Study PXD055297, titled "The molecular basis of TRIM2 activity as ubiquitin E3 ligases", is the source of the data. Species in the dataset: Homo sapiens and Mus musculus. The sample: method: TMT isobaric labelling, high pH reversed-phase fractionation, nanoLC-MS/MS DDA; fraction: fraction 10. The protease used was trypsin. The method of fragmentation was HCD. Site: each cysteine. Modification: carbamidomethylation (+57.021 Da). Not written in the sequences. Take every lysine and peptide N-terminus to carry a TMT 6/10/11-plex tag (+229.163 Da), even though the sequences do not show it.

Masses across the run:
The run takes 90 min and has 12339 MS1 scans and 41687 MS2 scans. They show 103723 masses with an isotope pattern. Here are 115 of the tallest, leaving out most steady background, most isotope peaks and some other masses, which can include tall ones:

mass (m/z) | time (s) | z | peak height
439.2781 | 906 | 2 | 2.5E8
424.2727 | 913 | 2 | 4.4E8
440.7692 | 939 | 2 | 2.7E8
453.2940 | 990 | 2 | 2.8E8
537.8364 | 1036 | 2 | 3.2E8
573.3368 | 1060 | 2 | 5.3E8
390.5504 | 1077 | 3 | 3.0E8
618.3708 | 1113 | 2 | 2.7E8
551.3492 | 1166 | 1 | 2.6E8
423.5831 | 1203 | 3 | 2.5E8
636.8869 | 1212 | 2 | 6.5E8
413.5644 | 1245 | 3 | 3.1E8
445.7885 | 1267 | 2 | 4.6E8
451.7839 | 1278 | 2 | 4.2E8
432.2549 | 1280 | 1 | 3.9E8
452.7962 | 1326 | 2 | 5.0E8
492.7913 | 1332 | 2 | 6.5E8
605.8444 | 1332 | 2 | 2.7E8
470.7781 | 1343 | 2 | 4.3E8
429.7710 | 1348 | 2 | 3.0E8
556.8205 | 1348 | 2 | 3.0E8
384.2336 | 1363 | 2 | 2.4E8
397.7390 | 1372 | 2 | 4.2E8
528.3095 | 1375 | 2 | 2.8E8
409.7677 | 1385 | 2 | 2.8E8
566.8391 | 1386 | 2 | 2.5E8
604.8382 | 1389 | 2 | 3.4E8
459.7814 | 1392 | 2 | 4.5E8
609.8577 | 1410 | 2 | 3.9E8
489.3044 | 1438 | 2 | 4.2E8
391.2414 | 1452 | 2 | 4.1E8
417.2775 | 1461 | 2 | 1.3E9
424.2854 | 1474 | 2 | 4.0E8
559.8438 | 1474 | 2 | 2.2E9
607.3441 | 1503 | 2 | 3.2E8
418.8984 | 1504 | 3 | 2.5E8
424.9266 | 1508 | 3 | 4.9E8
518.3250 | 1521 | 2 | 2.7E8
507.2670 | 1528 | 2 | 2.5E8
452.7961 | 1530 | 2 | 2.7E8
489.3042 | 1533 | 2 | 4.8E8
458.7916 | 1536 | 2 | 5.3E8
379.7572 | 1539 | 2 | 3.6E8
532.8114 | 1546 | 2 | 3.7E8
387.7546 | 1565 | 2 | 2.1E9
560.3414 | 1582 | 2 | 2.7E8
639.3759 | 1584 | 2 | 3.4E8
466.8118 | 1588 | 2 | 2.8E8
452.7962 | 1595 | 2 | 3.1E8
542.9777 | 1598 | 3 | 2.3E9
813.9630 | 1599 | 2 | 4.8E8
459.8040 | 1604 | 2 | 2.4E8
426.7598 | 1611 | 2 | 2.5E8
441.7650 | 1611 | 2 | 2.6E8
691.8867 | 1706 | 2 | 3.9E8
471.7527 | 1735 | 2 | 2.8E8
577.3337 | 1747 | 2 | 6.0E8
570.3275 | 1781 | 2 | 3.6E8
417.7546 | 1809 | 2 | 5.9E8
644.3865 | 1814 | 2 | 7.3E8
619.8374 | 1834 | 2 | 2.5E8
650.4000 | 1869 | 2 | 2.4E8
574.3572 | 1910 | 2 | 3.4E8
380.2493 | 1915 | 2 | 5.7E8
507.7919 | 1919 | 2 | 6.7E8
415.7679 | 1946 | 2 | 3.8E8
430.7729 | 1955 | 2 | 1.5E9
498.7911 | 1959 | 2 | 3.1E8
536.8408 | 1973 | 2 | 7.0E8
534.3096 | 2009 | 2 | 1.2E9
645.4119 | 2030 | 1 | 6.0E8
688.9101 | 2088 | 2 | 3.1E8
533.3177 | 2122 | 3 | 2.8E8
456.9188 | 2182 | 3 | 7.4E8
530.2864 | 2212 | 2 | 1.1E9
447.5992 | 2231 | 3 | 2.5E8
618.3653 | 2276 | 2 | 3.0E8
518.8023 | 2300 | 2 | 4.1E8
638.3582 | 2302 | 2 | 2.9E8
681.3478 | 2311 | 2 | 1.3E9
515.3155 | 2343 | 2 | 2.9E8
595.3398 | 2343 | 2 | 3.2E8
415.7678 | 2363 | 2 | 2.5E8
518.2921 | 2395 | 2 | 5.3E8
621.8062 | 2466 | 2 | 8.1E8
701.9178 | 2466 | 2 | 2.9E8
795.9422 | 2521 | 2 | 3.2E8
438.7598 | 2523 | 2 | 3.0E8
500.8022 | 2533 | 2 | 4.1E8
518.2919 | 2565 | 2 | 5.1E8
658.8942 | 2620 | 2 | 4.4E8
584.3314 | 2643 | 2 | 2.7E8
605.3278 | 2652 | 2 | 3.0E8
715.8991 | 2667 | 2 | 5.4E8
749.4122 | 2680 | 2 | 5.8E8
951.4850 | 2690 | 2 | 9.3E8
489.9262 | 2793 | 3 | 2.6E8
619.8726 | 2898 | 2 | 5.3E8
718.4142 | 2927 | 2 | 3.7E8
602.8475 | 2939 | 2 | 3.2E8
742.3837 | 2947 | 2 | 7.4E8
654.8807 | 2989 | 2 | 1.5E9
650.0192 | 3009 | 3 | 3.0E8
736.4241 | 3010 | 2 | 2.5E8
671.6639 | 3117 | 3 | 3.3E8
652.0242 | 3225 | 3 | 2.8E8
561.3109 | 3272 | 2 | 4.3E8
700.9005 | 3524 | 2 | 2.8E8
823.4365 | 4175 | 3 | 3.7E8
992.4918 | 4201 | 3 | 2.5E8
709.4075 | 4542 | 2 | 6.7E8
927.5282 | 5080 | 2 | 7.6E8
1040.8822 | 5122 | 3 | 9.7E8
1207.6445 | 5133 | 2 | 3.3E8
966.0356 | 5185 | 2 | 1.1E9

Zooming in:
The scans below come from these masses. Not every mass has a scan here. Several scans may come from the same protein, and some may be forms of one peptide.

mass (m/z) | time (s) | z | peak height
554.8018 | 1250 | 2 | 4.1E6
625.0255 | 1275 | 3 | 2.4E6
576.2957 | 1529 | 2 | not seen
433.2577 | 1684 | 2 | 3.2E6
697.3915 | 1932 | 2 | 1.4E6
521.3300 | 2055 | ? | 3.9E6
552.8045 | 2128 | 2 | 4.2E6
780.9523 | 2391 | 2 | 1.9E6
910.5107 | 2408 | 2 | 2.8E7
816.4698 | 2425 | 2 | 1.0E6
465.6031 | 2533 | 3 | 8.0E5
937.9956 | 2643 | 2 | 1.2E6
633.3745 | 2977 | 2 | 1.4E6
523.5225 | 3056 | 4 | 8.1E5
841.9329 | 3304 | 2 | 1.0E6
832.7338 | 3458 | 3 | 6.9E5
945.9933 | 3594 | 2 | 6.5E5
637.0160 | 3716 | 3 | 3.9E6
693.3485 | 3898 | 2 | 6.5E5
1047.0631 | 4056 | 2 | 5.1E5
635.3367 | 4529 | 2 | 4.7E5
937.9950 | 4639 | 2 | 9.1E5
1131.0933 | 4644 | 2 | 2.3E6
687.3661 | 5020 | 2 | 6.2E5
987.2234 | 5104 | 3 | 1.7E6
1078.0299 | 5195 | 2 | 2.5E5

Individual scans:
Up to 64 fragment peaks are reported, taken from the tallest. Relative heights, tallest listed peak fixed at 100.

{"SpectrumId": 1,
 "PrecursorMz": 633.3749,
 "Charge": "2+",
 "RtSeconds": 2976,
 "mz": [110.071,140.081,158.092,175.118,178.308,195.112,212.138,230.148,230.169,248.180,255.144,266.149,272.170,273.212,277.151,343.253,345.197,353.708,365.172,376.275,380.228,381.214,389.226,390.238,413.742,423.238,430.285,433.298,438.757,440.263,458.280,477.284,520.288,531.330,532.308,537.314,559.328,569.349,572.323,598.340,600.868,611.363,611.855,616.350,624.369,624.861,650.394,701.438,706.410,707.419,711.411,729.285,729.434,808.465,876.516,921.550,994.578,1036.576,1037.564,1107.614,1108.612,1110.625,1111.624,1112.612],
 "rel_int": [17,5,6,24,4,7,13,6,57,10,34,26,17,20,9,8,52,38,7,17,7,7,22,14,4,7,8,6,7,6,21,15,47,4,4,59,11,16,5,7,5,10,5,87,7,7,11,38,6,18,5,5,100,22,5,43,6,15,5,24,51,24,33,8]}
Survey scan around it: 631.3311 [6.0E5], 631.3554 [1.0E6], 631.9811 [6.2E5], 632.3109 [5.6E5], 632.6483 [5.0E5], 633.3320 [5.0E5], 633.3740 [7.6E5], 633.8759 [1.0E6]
Match: DLTGIPPAPR
Posterior probability: 99%
Peak annotations: 175.118 y1+; 272.170 y2+; 440.263 y4+; 537.314 y5+; 650.394 y6+; 707.419 y7+; 808.465 y8+; 921.550 y9+; 345.197 b1+; 458.280 b2+; 559.328 b3+; 616.350 b4+; 729.434 b5+; 994.578 b8+; 158.092 y1-NH3+; 255.144 y2-NH3+; 423.238 y4-NH3+; 520.288 y5-NH3+; 598.340 b4-H2O+; 430.285 a2+; 531.330 a3+; 701.438 a5+; 624.369 precursor-H2O++; 624.861 precursor-NH3++; 195.112 internal-PP; 266.149 internal-PPA; 230.169 intact tag

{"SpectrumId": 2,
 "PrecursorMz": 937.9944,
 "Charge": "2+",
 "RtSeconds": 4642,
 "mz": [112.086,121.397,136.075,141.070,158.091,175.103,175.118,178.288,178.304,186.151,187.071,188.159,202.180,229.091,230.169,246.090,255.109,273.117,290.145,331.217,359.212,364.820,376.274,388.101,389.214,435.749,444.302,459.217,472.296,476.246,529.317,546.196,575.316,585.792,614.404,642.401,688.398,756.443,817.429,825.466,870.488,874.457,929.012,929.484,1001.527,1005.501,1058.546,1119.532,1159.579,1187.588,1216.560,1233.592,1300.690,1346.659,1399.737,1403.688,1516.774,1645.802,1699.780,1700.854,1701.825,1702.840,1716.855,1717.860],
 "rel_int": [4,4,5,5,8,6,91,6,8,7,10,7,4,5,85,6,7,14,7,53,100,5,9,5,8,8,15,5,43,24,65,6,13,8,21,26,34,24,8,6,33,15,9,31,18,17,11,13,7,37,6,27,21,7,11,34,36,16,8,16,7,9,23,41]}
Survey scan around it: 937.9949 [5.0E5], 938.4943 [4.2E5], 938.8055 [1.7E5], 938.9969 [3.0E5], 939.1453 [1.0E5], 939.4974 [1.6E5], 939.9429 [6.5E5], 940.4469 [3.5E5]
Match: ELGINNMGELVSVDR
Posterior probability: 99%
Peak annotations: 175.118 y1+; 290.145 y2+; 389.214 y3+; 476.246 y4+; 575.316 y5+; 688.398 y6+; 817.429 y7+; 874.457 y8+; 1005.501 y9+; 1119.532 y10+; 1233.592 y11+; 1346.659 y12+; 1403.688 y13+; 1516.774 y14+; 359.212 b1+; 472.296 b2+; 529.317 b3+; 642.401 b4+; 756.443 b5+; 870.488 b6+; 1001.527 b7+; 1058.546 b8+; 1187.588 b9+; 1300.690 b10+; 1399.737 b11+; 1700.854 b14+; 158.091 y1-NH3+; 273.117 y2-NH3+; 459.217 y4-NH3+; 1216.560 y11-NH3+; 331.217 a1+; 444.302 a2+; 614.404 a4+; 929.484 precursor-NH3++; 187.071 internal-GE; 229.091 internal-NN; 246.090 internal-NM; 112.086 Imm-R-NH3; 230.169 intact tag

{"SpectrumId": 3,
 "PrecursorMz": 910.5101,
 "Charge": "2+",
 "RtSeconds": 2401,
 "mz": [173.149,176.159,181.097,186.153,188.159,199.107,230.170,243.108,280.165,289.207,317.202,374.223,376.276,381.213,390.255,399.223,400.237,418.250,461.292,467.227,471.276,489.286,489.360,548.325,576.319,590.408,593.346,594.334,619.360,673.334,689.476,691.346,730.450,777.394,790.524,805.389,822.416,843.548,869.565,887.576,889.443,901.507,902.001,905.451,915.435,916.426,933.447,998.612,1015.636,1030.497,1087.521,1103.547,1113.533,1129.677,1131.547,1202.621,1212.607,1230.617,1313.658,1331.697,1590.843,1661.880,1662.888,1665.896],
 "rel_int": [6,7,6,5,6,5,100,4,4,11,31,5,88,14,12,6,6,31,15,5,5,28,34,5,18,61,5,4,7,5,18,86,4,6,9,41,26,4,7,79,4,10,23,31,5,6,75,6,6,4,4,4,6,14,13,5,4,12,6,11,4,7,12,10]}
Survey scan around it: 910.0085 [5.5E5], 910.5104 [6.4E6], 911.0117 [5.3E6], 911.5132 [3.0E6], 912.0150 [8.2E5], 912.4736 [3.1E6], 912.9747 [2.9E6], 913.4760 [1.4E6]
Match: STASDNQPTVTIK
Posterior probability: 99%
Peak annotations: 376.276 y1+; 489.360 y2+; 590.408 y3+; 689.476 y4+; 790.524 y5+; 887.576 y6+; 1015.636 y7+; 1129.677 y8+; 317.202 b1+; 418.250 b2+; 489.286 b3+; 576.319 b4+; 691.346 b5+; 805.389 b6+; 933.447 b7+; 1030.497 b8+; 1131.547 b9+; 1230.617 b10+; 869.565 y6-H2O+; 998.612 y7-NH3+; 400.237 b2-H2O+; 471.276 b3-H2O+; 673.334 b5-H2O+; 915.435 b7-H2O+; 916.426 b7-NH3+; 1113.533 b9-H2O+; 1212.607 b10-H2O+; 1313.658 b11-H2O+; 289.207 a1+; 390.255 a2+; 461.292 a3+; 548.325 a4+; 777.394 a6+; 905.451 a7+; 1103.547 a9+; 1202.621 a10+; 901.507 precursor-H2O++; 902.001 precursor-NH3++; 181.097 internal-PT-H2O; 199.107 internal-PT; 243.108 internal-NQ; 399.223 internal-PTVT; 230.170 intact tag

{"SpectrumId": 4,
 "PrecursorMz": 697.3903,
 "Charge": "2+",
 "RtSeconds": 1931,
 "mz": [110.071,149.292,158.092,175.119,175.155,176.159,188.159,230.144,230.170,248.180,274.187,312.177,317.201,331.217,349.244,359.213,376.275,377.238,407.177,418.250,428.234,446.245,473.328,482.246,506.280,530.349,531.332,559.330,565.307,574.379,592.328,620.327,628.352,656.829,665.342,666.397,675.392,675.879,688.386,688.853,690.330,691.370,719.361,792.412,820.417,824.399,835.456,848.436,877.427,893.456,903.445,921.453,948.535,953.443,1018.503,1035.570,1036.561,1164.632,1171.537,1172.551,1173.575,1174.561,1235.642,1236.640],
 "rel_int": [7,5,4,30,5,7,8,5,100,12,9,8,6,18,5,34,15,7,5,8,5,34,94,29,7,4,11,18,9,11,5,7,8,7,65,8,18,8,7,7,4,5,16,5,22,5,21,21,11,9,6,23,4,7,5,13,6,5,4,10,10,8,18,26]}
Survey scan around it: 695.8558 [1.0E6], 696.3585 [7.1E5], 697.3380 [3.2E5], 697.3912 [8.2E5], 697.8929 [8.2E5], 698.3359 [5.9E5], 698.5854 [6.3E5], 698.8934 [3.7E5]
Match: ESICTTPK
Posterior probability: 99%
Peak annotations: 376.275 y1+; 473.328 y2+; 574.379 y3+; 835.456 y5+; 948.535 y6+; 1035.570 y7+; 359.213 b1+; 446.245 b2+; 559.330 b3+; 719.361 b4+; 921.453 b6+; 1018.503 b7+; 428.234 b2-H2O+; 903.445 b6-H2O+; 331.217 a1+; 418.250 a2+; 531.332 a3+; 893.456 a6+; 688.386 precursor-H2O++; 230.170 intact tag

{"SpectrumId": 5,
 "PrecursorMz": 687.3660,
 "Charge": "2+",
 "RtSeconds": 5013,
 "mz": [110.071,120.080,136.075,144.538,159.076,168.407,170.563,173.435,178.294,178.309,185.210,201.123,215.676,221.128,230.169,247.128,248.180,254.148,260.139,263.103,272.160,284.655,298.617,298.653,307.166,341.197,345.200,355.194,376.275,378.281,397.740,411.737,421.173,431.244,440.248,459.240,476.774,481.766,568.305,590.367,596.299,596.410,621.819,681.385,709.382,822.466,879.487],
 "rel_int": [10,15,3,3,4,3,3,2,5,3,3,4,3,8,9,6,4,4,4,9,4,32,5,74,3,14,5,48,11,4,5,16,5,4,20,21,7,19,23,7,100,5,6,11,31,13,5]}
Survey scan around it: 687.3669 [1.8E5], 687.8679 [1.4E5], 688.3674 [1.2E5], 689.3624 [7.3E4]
Match: DNHLLGTFDL
Posterior probability: 99%
Peak annotations: 247.128 y2+; 345.200 b1+; 459.240 b2+; 596.299 b3+; 709.382 b4+; 822.466 b5+; 411.737 b5++; 879.487 b6+; 440.248 b6++; 621.819 b9++; 481.766 b7-H2O++; 431.244 a2+; 568.305 a3+; 681.385 a4+; 159.076 internal-GT; 254.148 internal-LGT-H2O; 263.103 internal-FD; 272.160 internal-LGT; 421.173 internal-GTFD; 110.071 Imm-H; 120.080 Imm-F; 230.169 intact tag

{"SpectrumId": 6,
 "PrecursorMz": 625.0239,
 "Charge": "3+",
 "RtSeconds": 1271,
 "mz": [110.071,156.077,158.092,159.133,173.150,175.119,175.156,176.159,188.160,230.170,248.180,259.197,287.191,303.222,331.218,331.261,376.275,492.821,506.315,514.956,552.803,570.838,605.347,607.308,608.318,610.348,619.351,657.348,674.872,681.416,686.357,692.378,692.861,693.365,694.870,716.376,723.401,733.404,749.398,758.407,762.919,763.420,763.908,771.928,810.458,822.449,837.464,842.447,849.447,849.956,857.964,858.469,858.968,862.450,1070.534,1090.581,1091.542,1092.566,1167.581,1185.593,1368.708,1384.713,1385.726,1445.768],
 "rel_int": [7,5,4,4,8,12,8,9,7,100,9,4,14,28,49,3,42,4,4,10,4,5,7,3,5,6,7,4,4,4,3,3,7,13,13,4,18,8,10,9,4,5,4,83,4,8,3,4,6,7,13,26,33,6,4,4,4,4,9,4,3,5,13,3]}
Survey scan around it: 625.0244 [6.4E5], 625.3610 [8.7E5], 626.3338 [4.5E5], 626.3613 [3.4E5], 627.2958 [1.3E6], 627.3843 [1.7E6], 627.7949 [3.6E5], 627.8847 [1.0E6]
Match: TPPKEEQNDK
Posterior probability: 99%
Peak annotations: 376.275 y1+; 605.347 y3+; 733.404 y4+; 862.450 y5+; 674.872 y7++; 723.401 y8++; 771.928 y9++; 514.956 y9+++; 331.218 b1+; 506.315 b5++; 570.838 b6++; 749.398 b9++; 716.376 y4-NH3+; 762.919 y9-H2O++; 763.420 y9-NH3++; 303.222 a1+; 619.351 precursor-NH3+++; 681.416 internal-PPKE; 810.458 internal-PPKEE; 230.170 intact tag

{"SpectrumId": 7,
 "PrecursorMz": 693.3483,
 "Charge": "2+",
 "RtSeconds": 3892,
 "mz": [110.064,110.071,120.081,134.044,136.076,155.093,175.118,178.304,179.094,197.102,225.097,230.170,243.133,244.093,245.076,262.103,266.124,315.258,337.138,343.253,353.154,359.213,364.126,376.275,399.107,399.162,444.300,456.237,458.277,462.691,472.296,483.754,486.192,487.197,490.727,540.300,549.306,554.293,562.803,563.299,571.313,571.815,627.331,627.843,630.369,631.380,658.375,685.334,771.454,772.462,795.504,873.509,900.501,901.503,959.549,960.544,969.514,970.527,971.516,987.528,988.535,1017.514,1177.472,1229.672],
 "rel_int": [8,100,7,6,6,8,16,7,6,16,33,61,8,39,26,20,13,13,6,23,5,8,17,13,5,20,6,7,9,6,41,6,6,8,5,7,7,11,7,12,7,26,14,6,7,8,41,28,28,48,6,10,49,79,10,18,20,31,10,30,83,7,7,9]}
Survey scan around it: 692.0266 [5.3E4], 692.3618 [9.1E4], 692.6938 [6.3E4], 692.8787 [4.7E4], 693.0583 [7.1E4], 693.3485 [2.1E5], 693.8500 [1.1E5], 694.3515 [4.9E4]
Match: IEWLESHQD
Posterior probability: 99%
Peak annotations: 134.044 y1+; 262.103 y2+; 399.162 y3+; 486.192 y4+; 343.253 b1+; 472.296 b2+; 658.375 b3+; 771.454 b4+; 900.501 b5+; 987.528 b6+; 562.803 b7++; 244.093 y2-H2O+; 245.076 y2-NH3+; 969.514 b6-H2O+; 315.258 a1+; 444.300 a2+; 353.154 internal-SHQ; 110.071 Imm-H; 230.170 intact tag

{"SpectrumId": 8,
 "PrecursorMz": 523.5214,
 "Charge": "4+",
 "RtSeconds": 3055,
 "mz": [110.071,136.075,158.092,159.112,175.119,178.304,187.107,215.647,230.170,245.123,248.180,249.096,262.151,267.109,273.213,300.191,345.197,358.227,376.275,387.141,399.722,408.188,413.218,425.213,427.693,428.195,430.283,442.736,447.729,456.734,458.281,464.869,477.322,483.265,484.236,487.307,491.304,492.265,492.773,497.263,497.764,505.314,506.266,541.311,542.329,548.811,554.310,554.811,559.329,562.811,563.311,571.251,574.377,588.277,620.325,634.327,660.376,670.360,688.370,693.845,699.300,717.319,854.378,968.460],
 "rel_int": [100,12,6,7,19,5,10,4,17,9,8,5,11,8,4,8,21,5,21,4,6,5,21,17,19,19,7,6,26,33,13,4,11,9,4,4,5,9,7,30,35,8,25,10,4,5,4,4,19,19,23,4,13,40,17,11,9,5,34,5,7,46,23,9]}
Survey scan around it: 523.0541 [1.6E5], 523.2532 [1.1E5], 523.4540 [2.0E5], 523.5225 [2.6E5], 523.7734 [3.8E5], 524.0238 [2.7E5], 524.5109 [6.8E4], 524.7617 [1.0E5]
Match: DITEHSVLIHEYYSR
Posterior probability: 99%
Peak annotations: 175.119 y1+; 262.151 y2+; 425.213 y3+; 588.277 y4+; 717.319 y5+; 854.378 y6+; 427.693 y6++; 484.236 y7++; 345.197 b1+; 458.281 b2+; 559.329 b3+; 688.370 b4+; 413.218 b5++; 456.734 b6++; 506.266 b7++; 562.811 b8++; 158.092 y1-NH3+; 245.123 y2-NH3+; 408.188 y3-NH3+; 571.251 y4-NH3+; 693.845 y11-NH3++; 670.360 b4-H2O+; 447.729 b6-H2O++; 497.263 b7-H2O++; 430.283 a2+; 660.376 a4+; 159.112 internal-SV-CO; 187.107 internal-SV; 249.096 internal-EH-H2O; 267.109 internal-EH; 300.191 internal-SVL; 110.071 Imm-H; 136.075 Imm-Y; 230.170 intact tag; 428.195 y6++ 13C; 497.764 b7-H2O++ 13C; 563.311 b8++ 13C

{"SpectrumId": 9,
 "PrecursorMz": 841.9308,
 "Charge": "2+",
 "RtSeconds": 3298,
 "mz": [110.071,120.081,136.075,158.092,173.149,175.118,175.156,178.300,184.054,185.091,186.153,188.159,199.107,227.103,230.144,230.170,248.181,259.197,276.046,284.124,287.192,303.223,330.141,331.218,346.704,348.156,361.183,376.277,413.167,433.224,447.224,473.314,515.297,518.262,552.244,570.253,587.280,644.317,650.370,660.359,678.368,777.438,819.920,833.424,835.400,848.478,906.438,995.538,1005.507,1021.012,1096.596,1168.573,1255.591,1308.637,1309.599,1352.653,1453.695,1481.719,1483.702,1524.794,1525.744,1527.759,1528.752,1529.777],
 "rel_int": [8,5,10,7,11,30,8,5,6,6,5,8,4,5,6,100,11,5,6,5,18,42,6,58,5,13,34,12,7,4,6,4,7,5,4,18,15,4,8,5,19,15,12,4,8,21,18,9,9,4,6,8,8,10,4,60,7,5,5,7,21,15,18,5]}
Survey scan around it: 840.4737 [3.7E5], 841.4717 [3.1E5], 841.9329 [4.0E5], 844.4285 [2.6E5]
Match: TPSYVAFTPEGER
Posterior probability: 99%
Peak annotations: 175.118 y1+; 361.183 y3+; 587.280 y5+; 835.400 y7+; 906.438 y8+; 1005.507 y9+; 1168.573 y10+; 1255.591 y11+; 1352.653 y12+; 331.218 b1+; 515.297 b3+; 678.368 b4+; 777.438 b5+; 848.478 b6+; 995.538 b7+; 1096.596 b8+; 158.092 y1-NH3+; 570.253 y5-NH3+; 660.359 b4-H2O+; 303.223 a1+; 650.370 a4+; 833.424 precursor-NH3++; 185.091 internal-PS; 199.107 internal-TP; 227.103 internal-PE; 284.124 internal-PEG; 348.156 internal-PSY; 413.167 internal-PEGE; 447.224 internal-PSYV; 518.262 internal-PSYVA; 120.081 Imm-F; 136.075 Imm-Y; 230.170 intact tag

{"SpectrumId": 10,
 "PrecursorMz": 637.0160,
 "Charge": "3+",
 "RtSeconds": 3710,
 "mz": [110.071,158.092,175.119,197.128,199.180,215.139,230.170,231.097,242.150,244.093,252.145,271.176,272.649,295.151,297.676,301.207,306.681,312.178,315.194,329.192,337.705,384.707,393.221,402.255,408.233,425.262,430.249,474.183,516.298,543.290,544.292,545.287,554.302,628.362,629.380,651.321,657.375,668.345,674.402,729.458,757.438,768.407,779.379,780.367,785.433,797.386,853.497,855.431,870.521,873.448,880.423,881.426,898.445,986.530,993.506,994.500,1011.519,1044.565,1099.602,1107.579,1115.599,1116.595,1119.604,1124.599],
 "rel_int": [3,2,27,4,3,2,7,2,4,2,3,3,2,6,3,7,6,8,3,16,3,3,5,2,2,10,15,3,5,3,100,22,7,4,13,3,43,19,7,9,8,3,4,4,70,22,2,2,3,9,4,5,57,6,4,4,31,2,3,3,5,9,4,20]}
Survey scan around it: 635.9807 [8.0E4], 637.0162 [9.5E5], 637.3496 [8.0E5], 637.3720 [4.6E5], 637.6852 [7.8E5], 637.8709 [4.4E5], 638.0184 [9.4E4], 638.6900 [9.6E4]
Match: AENLQLLTENELHR
Posterior probability: 99%
Peak annotations: 175.119 y1+; 312.178 y2+; 425.262 y3+; 554.302 y4+; 668.345 y5+; 797.386 y6+; 1011.519 y8+; 1124.599 y9+; 301.207 b1+; 430.249 b2+; 544.292 b3+; 657.375 b4+; 785.433 b5+; 158.092 y1-NH3+; 295.151 y2-NH3+; 408.233 y3-NH3+; 651.321 y5-NH3+; 779.379 y6-H2O+; 780.367 y6-NH3+; 880.423 y7-H2O+; 993.506 y8-H2O+; 994.500 y8-NH3+; 1107.579 y9-NH3+; 768.407 b5-NH3+; 402.255 a2+; 516.298 a3+; 629.380 a4+; 757.438 a5+; 197.128 internal-LT-H2O; 215.139 internal-LT; 231.097 internal-TE; 242.150 internal-LQ; 244.093 internal-EN; 474.183 internal-TENE; 110.071 Imm-H; 230.170 intact tag

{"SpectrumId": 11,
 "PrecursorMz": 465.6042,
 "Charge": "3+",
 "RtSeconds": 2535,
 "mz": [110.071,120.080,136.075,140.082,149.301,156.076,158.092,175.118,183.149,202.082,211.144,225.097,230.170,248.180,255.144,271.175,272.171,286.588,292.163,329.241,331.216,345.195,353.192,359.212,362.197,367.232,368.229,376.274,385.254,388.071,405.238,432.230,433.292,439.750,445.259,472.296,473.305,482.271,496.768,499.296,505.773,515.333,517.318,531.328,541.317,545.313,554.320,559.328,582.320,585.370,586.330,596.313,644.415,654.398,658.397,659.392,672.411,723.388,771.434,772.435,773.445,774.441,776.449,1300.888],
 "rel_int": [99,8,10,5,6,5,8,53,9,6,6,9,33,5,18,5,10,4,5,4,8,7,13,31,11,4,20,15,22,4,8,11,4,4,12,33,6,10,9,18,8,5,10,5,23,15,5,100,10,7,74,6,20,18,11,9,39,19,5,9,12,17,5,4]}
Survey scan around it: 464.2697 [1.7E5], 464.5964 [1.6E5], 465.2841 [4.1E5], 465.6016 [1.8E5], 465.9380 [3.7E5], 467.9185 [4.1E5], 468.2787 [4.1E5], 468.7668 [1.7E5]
Match: EISIHSNPLR
Posterior probability: 75%
Other contenders: EISIHSNPIR - 20%
I/L variants: identical fragment masses.
Peak annotations for the leading candidate: 175.118 y1+; 385.254 y3+; 499.296 y4+; 586.330 y5+; 723.388 y6+; 362.197 y6++; 359.212 b1+; 472.296 b2+; 559.328 b3+; 672.411 b4+; 405.238 b5++; 505.773 b7++; 158.092 y1-NH3+; 271.175 y2-NH3+; 368.229 y3-NH3+; 482.271 y4-NH3+; 353.192 y6-H2O++; 541.317 b3-H2O+; 654.398 b4-H2O+; 439.750 b6-H2O++; 496.768 b7-H2O++; 331.216 a1+; 531.328 a3+; 644.415 a4+; 183.149 internal-PL-CO; 202.082 internal-SN; 211.144 internal-PL; 225.097 internal-HS; 110.071 Imm-H; 230.170 intact tag

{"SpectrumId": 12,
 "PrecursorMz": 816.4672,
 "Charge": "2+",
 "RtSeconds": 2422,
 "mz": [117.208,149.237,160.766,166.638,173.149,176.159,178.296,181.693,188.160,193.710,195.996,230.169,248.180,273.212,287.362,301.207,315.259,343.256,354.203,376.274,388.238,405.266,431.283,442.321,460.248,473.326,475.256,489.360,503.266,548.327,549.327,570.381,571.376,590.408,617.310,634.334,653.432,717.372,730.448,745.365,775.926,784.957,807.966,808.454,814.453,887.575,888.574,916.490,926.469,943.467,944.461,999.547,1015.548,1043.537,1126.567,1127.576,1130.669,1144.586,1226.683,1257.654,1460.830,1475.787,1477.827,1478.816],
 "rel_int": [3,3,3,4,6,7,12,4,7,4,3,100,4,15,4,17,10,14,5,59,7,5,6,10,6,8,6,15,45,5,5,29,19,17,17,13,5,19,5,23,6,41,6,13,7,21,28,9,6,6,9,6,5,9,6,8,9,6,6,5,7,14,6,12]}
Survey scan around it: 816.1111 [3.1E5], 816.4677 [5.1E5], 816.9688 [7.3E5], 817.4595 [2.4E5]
Compared with scan 3, the neutral mass is about 188.09 Da lighter. Shared peaks include that scan's y1+, y2+, y3+ and y6+. Shifted by that mass: scan 3's b3+ to 301.207 (b1+ here), b4+ to 388.238 (b2+ here), b5+ to 503.266 (b3+ here), b6+ to 617.310 (b4+ here), b7+ to 745.365 (b5+ here).
Match: ASDNQPTVTIK
Posterior probability: 99%
Peak annotations: 376.274 y1+; 489.360 y2+; 590.408 y3+; 887.575 y6+; 301.207 b1+; 388.238 b2+; 503.266 b3+; 617.310 b4+; 745.365 b5+; 943.467 b7+; 1226.683 y9-H2O+; 1126.567 b9-NH3+; 273.212 a1+; 717.372 a5+; 807.966 precursor-NH3++; 230.169 intact tag; 1127.576 b9-NH3+ 13C

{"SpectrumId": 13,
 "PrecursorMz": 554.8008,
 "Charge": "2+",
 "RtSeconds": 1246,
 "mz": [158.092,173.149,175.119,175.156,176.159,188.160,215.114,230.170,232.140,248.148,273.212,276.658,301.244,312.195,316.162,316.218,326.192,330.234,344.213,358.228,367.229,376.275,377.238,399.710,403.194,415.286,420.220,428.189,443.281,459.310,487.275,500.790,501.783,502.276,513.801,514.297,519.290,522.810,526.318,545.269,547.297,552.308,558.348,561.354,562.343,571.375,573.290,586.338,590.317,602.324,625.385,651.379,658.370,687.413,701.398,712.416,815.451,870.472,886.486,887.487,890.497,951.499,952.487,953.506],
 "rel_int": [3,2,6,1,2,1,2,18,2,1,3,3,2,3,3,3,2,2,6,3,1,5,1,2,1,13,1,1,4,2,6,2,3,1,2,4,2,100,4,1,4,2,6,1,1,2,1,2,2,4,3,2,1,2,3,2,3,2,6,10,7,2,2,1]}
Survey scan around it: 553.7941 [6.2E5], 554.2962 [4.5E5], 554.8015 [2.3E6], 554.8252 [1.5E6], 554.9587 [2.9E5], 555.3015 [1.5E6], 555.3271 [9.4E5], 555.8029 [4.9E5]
Match: NVM(ox)VSTGR
Posterior probability: 99%
Peak annotations: 175.119 y1+; 232.140 y2+; 420.220 y4+; 519.290 y5+; 344.213 b1+; 443.281 b2+; 590.317 b3+; 158.092 y1-NH3+; 215.114 y2-NH3+; 316.162 y3-NH3+; 403.194 y4-NH3+; 602.324 y6-CH4SO+; 701.398 y7-CH4SO+; 526.318 b3-CH4SO+; 573.290 b3-NH3+; 625.385 b4-CH4SO+; 712.416 b5-CH4SO+; 316.218 a1+; 415.286 a2+; 230.170 intact tag

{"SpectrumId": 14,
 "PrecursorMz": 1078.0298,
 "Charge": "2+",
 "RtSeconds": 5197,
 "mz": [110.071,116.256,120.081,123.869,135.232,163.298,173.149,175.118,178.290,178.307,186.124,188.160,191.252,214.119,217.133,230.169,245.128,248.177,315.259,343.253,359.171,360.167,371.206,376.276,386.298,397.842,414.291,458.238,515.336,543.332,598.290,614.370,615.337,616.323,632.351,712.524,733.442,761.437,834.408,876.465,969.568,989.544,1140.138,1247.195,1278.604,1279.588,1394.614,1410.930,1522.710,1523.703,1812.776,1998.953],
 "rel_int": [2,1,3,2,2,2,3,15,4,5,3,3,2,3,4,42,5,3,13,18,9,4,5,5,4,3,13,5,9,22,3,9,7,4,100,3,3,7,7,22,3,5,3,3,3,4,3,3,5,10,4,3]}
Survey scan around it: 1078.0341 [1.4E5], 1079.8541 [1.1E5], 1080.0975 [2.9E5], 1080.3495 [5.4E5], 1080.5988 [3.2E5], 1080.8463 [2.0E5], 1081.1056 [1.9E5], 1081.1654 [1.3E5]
Match: LAEAFDITDDSDPFNVR selected as M+1
Posterior probability: 99%
Peak annotations: 175.118 y1+; 632.351 y5+; 834.408 y7+; 1278.604 y11+; 343.253 b1+; 414.291 b2+; 543.332 b3+; 614.370 b4+; 761.437 b5+; 876.465 b6+; 989.544 b7+; 1522.710 b12+; 371.206 y3-NH3+; 315.259 a1+; 386.298 a2+; 515.336 a3+; 733.442 a5+; 186.124 internal-NV-CO; 214.119 internal-NV; 217.133 internal-PF-CO; 245.128 internal-PF; 359.171 internal-PFN; 458.238 internal-PFNV; 120.081 Imm-F; 230.169 intact tag; 1523.703 b12+ 13C

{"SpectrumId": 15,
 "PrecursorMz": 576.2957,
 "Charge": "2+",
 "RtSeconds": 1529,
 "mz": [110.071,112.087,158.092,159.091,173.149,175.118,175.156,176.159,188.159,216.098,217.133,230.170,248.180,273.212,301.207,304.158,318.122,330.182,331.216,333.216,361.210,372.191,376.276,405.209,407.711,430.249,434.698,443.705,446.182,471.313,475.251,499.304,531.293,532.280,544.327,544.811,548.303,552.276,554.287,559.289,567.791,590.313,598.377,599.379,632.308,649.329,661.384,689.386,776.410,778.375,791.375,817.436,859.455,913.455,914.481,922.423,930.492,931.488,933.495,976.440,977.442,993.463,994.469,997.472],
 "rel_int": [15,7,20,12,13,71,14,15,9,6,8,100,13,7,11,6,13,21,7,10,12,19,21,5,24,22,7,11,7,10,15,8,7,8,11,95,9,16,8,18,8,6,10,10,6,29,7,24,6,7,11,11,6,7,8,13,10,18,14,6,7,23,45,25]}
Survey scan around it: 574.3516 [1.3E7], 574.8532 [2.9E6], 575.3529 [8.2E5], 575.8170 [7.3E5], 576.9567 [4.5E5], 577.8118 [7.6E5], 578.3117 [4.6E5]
Match: MNTIQCR
Posterior probability: 95%
Peak annotations: 175.118 y1+; 791.375 y6+; 361.210 b1+; 475.251 b2+; 689.386 b4+; 817.436 b5+; 158.092 y1-NH3+; 318.122 y2-NH3+; 446.182 y3-NH3+; 333.216 a1+; 548.303 a3+; 661.384 a4+; 567.791 precursor-NH3++; 112.087 Imm-R-NH3; 230.170 intact tag

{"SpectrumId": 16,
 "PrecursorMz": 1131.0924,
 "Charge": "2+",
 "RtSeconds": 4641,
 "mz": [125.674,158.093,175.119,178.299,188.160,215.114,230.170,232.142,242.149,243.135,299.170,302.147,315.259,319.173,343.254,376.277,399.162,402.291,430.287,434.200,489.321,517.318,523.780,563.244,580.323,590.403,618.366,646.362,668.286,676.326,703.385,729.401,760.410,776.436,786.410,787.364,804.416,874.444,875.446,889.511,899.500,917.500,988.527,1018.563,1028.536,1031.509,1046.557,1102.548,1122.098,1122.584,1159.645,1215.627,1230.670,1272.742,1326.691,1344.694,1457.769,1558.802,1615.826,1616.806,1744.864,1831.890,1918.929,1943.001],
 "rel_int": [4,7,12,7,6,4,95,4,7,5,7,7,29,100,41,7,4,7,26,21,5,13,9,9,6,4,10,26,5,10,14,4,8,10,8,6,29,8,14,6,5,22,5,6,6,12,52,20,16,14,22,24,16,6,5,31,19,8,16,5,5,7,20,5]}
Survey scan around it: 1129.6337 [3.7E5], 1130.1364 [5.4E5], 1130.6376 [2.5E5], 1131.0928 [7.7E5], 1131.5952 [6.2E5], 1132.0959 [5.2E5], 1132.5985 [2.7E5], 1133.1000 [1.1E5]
Match: LSSEGTLEIANIQIEDSGR
Posterior probability: 99%
Peak annotations: 175.119 y1+; 232.142 y2+; 319.173 y3+; 434.200 y4+; 563.244 y5+; 676.326 y6+; 1031.509 y9+; 1102.548 y10+; 1215.627 y11+; 1457.769 y13+; 1558.802 y14+; 1615.826 y15+; 1744.864 y16+; 1831.890 y17+; 1918.929 y18+; 343.254 b1+; 430.287 b2+; 517.318 b3+; 646.362 b4+; 703.385 b5+; 804.416 b6+; 917.500 b7+; 1046.557 b8+; 1159.645 b9+; 1230.670 b10+; 1943.001 b16+; 158.093 y1-NH3+; 215.114 y2-NH3+; 302.147 y3-NH3+; 787.364 y7-NH3+; 786.410 b6-H2O+; 899.500 b7-H2O+; 1028.536 b8-H2O+; 1326.691 b11-H2O+; 315.259 a1+; 402.291 a2+; 489.321 a3+; 618.366 a4+; 776.436 a6+; 1018.563 a8+; 1122.098 precursor-H2O++; 1122.584 precursor-NH3++; 242.149 internal-IQ; 243.135 internal-LE; 299.170 internal-IAN; 230.170 intact tag

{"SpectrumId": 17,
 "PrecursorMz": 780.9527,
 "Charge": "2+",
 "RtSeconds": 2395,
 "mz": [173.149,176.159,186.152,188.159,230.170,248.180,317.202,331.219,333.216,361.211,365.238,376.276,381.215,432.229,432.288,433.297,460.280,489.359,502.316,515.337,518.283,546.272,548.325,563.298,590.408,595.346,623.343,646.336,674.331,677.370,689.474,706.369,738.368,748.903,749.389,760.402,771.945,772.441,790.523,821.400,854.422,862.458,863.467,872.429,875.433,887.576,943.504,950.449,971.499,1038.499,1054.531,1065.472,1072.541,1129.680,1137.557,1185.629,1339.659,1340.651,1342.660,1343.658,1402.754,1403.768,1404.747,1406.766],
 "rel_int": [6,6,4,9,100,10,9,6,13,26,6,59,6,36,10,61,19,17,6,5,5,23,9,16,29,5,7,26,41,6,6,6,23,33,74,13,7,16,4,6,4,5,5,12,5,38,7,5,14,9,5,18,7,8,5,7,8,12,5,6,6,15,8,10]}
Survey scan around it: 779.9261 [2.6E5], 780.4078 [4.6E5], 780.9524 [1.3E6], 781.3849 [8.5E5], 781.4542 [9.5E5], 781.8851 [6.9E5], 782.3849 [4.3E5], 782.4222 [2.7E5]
Against scan 12, the neutral mass is about 71.03 Da lighter. The peaks in common include that scan's y1+, y2+, y3+ and y6+. Shifted by that mass: that scan's b2+ to 317.202 (b1+ here), b3+ to 432.229 (b2+ here), b4+ to 546.272 (b3+ here), b5+ to 674.331 (b4+ here), b7+ to 872.429 (b6+ here).
Match: SDNQPTVTIK
Posterior probability: 99%
Peak annotations: 376.276 y1+; 489.359 y2+; 590.408 y3+; 689.474 y4+; 790.523 y5+; 887.576 y6+; 1129.680 y8+; 317.202 b1+; 432.229 b2+; 546.272 b3+; 674.331 b4+; 872.429 b6+; 971.499 b7+; 1072.541 b8+; 1185.629 b9+; 854.422 b6-H2O+; 1054.531 b8-H2O+; 646.336 a4+; 943.504 a7+; 771.945 precursor-H2O++; 772.441 precursor-NH3++; 230.170 intact tag

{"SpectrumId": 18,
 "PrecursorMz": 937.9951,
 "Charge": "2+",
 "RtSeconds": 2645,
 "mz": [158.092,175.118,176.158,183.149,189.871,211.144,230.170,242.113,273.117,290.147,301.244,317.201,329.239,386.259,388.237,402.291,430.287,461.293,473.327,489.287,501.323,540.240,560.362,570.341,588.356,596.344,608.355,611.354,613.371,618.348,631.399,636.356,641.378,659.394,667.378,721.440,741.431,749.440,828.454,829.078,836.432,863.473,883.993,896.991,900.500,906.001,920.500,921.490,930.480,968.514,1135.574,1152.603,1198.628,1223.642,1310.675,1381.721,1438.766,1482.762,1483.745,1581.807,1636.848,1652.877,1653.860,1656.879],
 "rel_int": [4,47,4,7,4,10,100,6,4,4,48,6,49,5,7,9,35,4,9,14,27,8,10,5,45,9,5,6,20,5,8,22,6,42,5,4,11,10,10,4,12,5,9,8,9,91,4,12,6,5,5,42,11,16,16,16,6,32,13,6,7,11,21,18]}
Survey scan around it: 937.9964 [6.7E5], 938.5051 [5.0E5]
Match: VTASAPSGM(ox)SQPLLDR
Posterior probability: 99%
Peak annotations: 175.118 y1+; 290.147 y2+; 613.371 y5+; 741.431 y6+; 828.454 y7+; 329.239 b1+; 430.287 b2+; 501.323 b3+; 588.356 b4+; 659.394 b5+; 900.500 b8+; 158.092 y1-NH3+; 273.117 y2-NH3+; 596.344 y5-NH3+; 968.514 y9-CH4SO+; 1152.603 y11-CH4SO+; 1223.642 y12-CH4SO+; 1310.675 y13-CH4SO+; 1482.762 y15-CH4SO+; 570.341 b4-H2O+; 641.378 b5-H2O+; 1198.628 b11-CH4SO+; 301.244 a1+; 402.291 a2+; 473.327 a3+; 560.362 a4+; 631.399 a5+; 906.001 precursor-CH4SO++; 242.113 internal-PSG; 230.170 intact tag

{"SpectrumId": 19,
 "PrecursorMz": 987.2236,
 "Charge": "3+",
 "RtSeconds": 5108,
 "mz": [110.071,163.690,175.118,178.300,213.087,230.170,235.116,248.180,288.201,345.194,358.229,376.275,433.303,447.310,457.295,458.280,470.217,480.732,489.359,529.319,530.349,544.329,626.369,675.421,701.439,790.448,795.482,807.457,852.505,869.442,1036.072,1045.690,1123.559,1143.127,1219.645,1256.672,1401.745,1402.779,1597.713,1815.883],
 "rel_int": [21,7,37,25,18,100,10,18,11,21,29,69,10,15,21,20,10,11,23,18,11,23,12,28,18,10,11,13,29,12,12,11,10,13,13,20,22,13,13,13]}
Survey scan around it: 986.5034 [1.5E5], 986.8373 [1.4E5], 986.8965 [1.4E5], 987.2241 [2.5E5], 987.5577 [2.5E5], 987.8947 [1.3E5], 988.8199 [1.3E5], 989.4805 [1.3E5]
Match: GAVSVQQELDKESGALVDEVAK
Posterior probability: 90%
Peak annotations: 376.275 y1+; 447.310 y2+; 675.421 y4+; 790.448 y5+; 852.505 y12++; 358.229 b2+; 457.295 b3+; 544.329 b4+; 1256.672 b10+; 807.457 b11++; 1036.072 b16++; 1143.127 b18++; 230.170 intact tag

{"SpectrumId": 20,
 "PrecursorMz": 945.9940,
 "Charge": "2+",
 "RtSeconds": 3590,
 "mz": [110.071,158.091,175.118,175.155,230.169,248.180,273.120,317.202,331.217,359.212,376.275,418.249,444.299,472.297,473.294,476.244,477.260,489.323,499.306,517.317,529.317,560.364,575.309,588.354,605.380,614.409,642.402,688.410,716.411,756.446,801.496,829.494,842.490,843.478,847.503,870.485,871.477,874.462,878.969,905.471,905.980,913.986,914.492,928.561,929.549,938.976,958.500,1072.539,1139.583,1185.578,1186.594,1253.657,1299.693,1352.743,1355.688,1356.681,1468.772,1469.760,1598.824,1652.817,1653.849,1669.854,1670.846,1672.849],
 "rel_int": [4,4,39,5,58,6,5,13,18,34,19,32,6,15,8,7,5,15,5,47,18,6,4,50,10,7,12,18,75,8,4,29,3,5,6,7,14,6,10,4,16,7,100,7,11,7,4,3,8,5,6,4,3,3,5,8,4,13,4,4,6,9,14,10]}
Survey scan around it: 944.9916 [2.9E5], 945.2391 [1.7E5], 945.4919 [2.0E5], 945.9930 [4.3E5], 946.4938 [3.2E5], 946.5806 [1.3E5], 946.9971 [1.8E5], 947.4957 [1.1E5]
Compared with scan 2, the neutral mass is about 16.00 Da heavier. Shared peaks include scan 2's b3+, b4+, b5+, b6+, y1+, y4+, y5+ and y8+.
Match: ELGINNM(ox)GELVSVDR
Posterior probability: 99%
Peak annotations: 175.118 y1+; 476.244 y4+; 575.309 y5+; 874.462 y8+; 359.212 b1+; 472.297 b2+; 529.317 b3+; 642.402 b4+; 756.446 b5+; 870.485 b6+; 158.091 y1-NH3+; 273.120 y2-NH3+; 1355.688 y13-CH4SO+; 1468.772 y14-CH4SO+; 1139.583 b9-CH4SO+; 1185.578 b9-H2O+; 331.217 a1+; 444.299 a2+; 614.409 a4+; 842.490 a6+; 913.986 precursor-CH4SO++; 230.169 intact tag

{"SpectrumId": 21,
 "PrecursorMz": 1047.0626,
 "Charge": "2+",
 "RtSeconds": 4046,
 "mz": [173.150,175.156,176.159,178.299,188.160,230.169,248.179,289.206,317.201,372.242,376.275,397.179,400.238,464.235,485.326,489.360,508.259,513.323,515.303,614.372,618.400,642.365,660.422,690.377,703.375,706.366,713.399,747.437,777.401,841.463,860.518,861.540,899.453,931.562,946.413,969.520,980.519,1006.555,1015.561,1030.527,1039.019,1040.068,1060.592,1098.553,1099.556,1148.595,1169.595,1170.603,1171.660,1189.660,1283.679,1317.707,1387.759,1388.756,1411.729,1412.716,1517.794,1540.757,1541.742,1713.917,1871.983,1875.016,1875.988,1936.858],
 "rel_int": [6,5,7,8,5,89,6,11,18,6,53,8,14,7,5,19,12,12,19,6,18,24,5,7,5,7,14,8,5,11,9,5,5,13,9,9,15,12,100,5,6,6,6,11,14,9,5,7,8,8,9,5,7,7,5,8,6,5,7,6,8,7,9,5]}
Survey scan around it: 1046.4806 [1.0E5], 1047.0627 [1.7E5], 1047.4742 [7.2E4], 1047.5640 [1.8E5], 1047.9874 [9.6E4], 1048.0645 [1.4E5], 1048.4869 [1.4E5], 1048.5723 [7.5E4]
Match: SM(ox)LEAQQEALEELK
Posterior probability: 99%
Peak annotations: 376.275 y1+; 489.360 y2+; 618.400 y3+; 747.437 y4+; 860.518 y5+; 931.562 y6+; 1060.592 y7+; 1387.759 y10+; 317.201 b1+; 464.235 b2+; 706.366 b4+; 777.401 b5+; 400.238 b2-CH4SO+; 513.323 b3-CH4SO+; 642.365 b4-CH4SO+; 713.399 b5-CH4SO+; 841.463 b6-CH4SO+; 969.520 b7-CH4SO+; 1098.553 b8-CH4SO+; 1169.595 b9-CH4SO+; 1411.729 b11-CH4SO+; 1540.757 b12-CH4SO+; 289.206 a1+; 230.169 intact tag; 1099.556 b8-CH4SO+ 13C; 1170.603 b9-CH4SO+ 13C; 1388.756 y10+ 13C

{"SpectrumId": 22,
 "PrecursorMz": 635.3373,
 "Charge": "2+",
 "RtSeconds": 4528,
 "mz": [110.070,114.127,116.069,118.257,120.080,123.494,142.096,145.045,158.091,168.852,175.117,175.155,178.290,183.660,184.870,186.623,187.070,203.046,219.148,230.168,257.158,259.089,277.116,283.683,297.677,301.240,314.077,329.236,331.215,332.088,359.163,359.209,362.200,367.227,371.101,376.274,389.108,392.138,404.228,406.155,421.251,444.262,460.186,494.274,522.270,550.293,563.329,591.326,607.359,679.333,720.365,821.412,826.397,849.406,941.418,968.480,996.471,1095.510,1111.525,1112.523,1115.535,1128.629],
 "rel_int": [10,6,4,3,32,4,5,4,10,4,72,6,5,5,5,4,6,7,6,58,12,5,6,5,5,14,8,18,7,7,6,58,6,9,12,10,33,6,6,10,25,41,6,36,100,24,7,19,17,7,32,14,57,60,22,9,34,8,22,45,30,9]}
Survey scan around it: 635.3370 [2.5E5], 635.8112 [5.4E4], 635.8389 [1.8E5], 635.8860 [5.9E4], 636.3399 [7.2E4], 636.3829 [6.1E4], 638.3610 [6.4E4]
Match: VDFEEFVR
Posterior probability: 99%
Peak annotations: 175.117 y1+; 421.251 y3+; 550.293 y4+; 679.333 y5+; 826.397 y6+; 941.418 y7+; 329.236 b1+; 444.262 b2+; 591.326 b3+; 720.365 b4+; 849.406 b5+; 996.471 b6+; 158.091 y1-NH3+; 257.158 y2-NH3+; 404.228 y3-NH3+; 301.240 a1+; 563.329 a3+; 821.412 a5+; 968.480 a6+; 259.089 internal-EE; 277.116 internal-FE; 392.138 internal-DFE; 406.155 internal-FEE; 120.080 Imm-F; 230.168 intact tag

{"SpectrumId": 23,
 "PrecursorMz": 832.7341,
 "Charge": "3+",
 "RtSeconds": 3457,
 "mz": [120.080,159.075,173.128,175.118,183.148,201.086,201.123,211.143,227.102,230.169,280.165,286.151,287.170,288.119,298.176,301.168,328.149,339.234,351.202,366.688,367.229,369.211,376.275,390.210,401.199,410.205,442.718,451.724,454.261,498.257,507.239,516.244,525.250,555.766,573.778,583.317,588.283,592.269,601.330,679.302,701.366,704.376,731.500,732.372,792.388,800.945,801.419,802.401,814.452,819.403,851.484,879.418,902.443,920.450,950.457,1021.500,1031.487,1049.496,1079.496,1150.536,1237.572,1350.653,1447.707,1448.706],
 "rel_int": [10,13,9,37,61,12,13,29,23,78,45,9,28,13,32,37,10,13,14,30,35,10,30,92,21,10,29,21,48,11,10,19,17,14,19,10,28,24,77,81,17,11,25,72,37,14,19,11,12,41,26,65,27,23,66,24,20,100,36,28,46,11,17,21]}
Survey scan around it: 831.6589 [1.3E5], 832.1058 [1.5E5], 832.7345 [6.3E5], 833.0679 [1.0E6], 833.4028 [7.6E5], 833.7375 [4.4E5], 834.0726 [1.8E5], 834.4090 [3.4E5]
Match: HSFMSTEPLSAEASLSSDSQR
Posterior probability: 99%
Peak annotations: 175.118 y1+; 390.210 y3+; 592.269 y5+; 679.302 y6+; 792.388 y7+; 879.418 y8+; 950.457 y9+; 1079.496 y10+; 1150.536 y11+; 1237.572 y12+; 1350.653 y13+; 1447.707 y14+; 367.229 b1+; 454.261 b2+; 601.330 b3+; 301.168 b3++; 732.372 b4+; 366.688 b4++; 819.403 b5+; 410.205 b5++; 920.450 b6+; 1049.496 b7+; 525.250 b7++; 573.778 b8++; 286.151 y2-NH3+; 583.317 b3-H2O+; 401.199 b5-H2O++; 902.443 b6-H2O+; 451.724 b6-H2O++; 1031.487 b7-H2O+; 516.244 b7-H2O++; 339.234 a1+; 704.376 a4+; 1021.500 a7+; 159.075 internal-SA; 173.128 internal-LS-CO; 183.148 internal-PL-CO; 201.086 internal-AE; 201.123 internal-LS; 211.143 internal-PL; 227.102 internal-EP; 280.165 internal-PLS-H2O; 288.119 internal-SAE; 298.176 internal-PLS; 328.149 internal-TEP; 369.211 internal-PLSA; 498.257 internal-PLSAE; 120.080 Imm-F; 230.169 intact tag; 1448.706 y14+ 13C
Probably mixed in: NEDIIPTNYK, 2+, precursor 832.97. Ions: 376.275 y1+; 588.283 b3+; 701.366 b4+; 814.452 b5+; 851.484 y5+

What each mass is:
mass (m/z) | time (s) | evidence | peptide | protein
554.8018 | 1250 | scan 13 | NVM(ox)VSTGR | Tubg1 (or a close relative)
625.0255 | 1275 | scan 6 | TPPKEEQNDK | Odr4
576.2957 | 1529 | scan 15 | MNTIQCR | Heatr3
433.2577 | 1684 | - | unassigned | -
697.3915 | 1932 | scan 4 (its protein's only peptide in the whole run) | ESICTTPK | Ddx52 (rests on one peptide)
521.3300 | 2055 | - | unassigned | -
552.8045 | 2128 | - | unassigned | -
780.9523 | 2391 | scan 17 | SDNQPTVTIK | Hspa5
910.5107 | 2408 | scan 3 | STASDNQPTVTIK | Hspa5
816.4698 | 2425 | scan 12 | ASDNQPTVTIK | Hspa5
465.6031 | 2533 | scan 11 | EISIHSNPLR (I or L uncertain) | Lrrn1 (or a close relative)
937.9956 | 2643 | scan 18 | VTASAPSGM(ox)SQPLLDR | Ephb3
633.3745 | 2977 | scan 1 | DLTGIPPAPR | Hspa5 (or a close relative)
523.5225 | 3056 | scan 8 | DITEHSVLIHEYYSR | Eif3f
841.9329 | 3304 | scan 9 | TPSYVAFTPEGER | Hspa5
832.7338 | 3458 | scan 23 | HSFMSTEPLSAEASLSSDSQR | Rundc3a
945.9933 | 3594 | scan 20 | ELGINNM(ox)GELVSVDR | Lrrn1
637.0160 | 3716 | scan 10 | AENLQLLTENELHR | Hexim1
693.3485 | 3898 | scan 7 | IEWLESHQD | Hspa5
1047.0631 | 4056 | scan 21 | SM(ox)LEAQQEALEELK | Mrpl40
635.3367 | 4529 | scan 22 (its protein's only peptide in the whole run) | VDFEEFVR | Cabp1 (or a close relative) (rests on one peptide)
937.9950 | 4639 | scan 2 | ELGINNMGELVSVDR | Lrrn1
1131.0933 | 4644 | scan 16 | LSSEGTLEIANIQIEDSGR | Lrrn1
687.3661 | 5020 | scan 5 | DNHLLGTFDL | Hspa5
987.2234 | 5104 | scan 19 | GAVSVQQELDKESGALVDEVAK | a variant or close relative of Metap2
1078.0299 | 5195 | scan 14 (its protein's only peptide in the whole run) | LAEAFDITDDSDPFNVR selected as M+1 | Nfx1 (rests on one peptide)

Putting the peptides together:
- Scans 1, 3, 5, 7, 9, 12 and 17: 7 peptides of Endoplasmic reticulum chaperone BiP (Hspa5, P20029). These scans cover residues 63-75, 453-465, 476-493 and 603-611 of its 655 residues. 1 of the peptides could also come from a close relative.
- Scans 2, 11, 16 and 20: 3 peptides of Leucine-rich repeat neuronal protein 1 (Lrrn1, Q61809). These scans cover residues 291-305, 365-374 and 478-496 of its 716 residues. 1 of the peptides could also come from a close relative.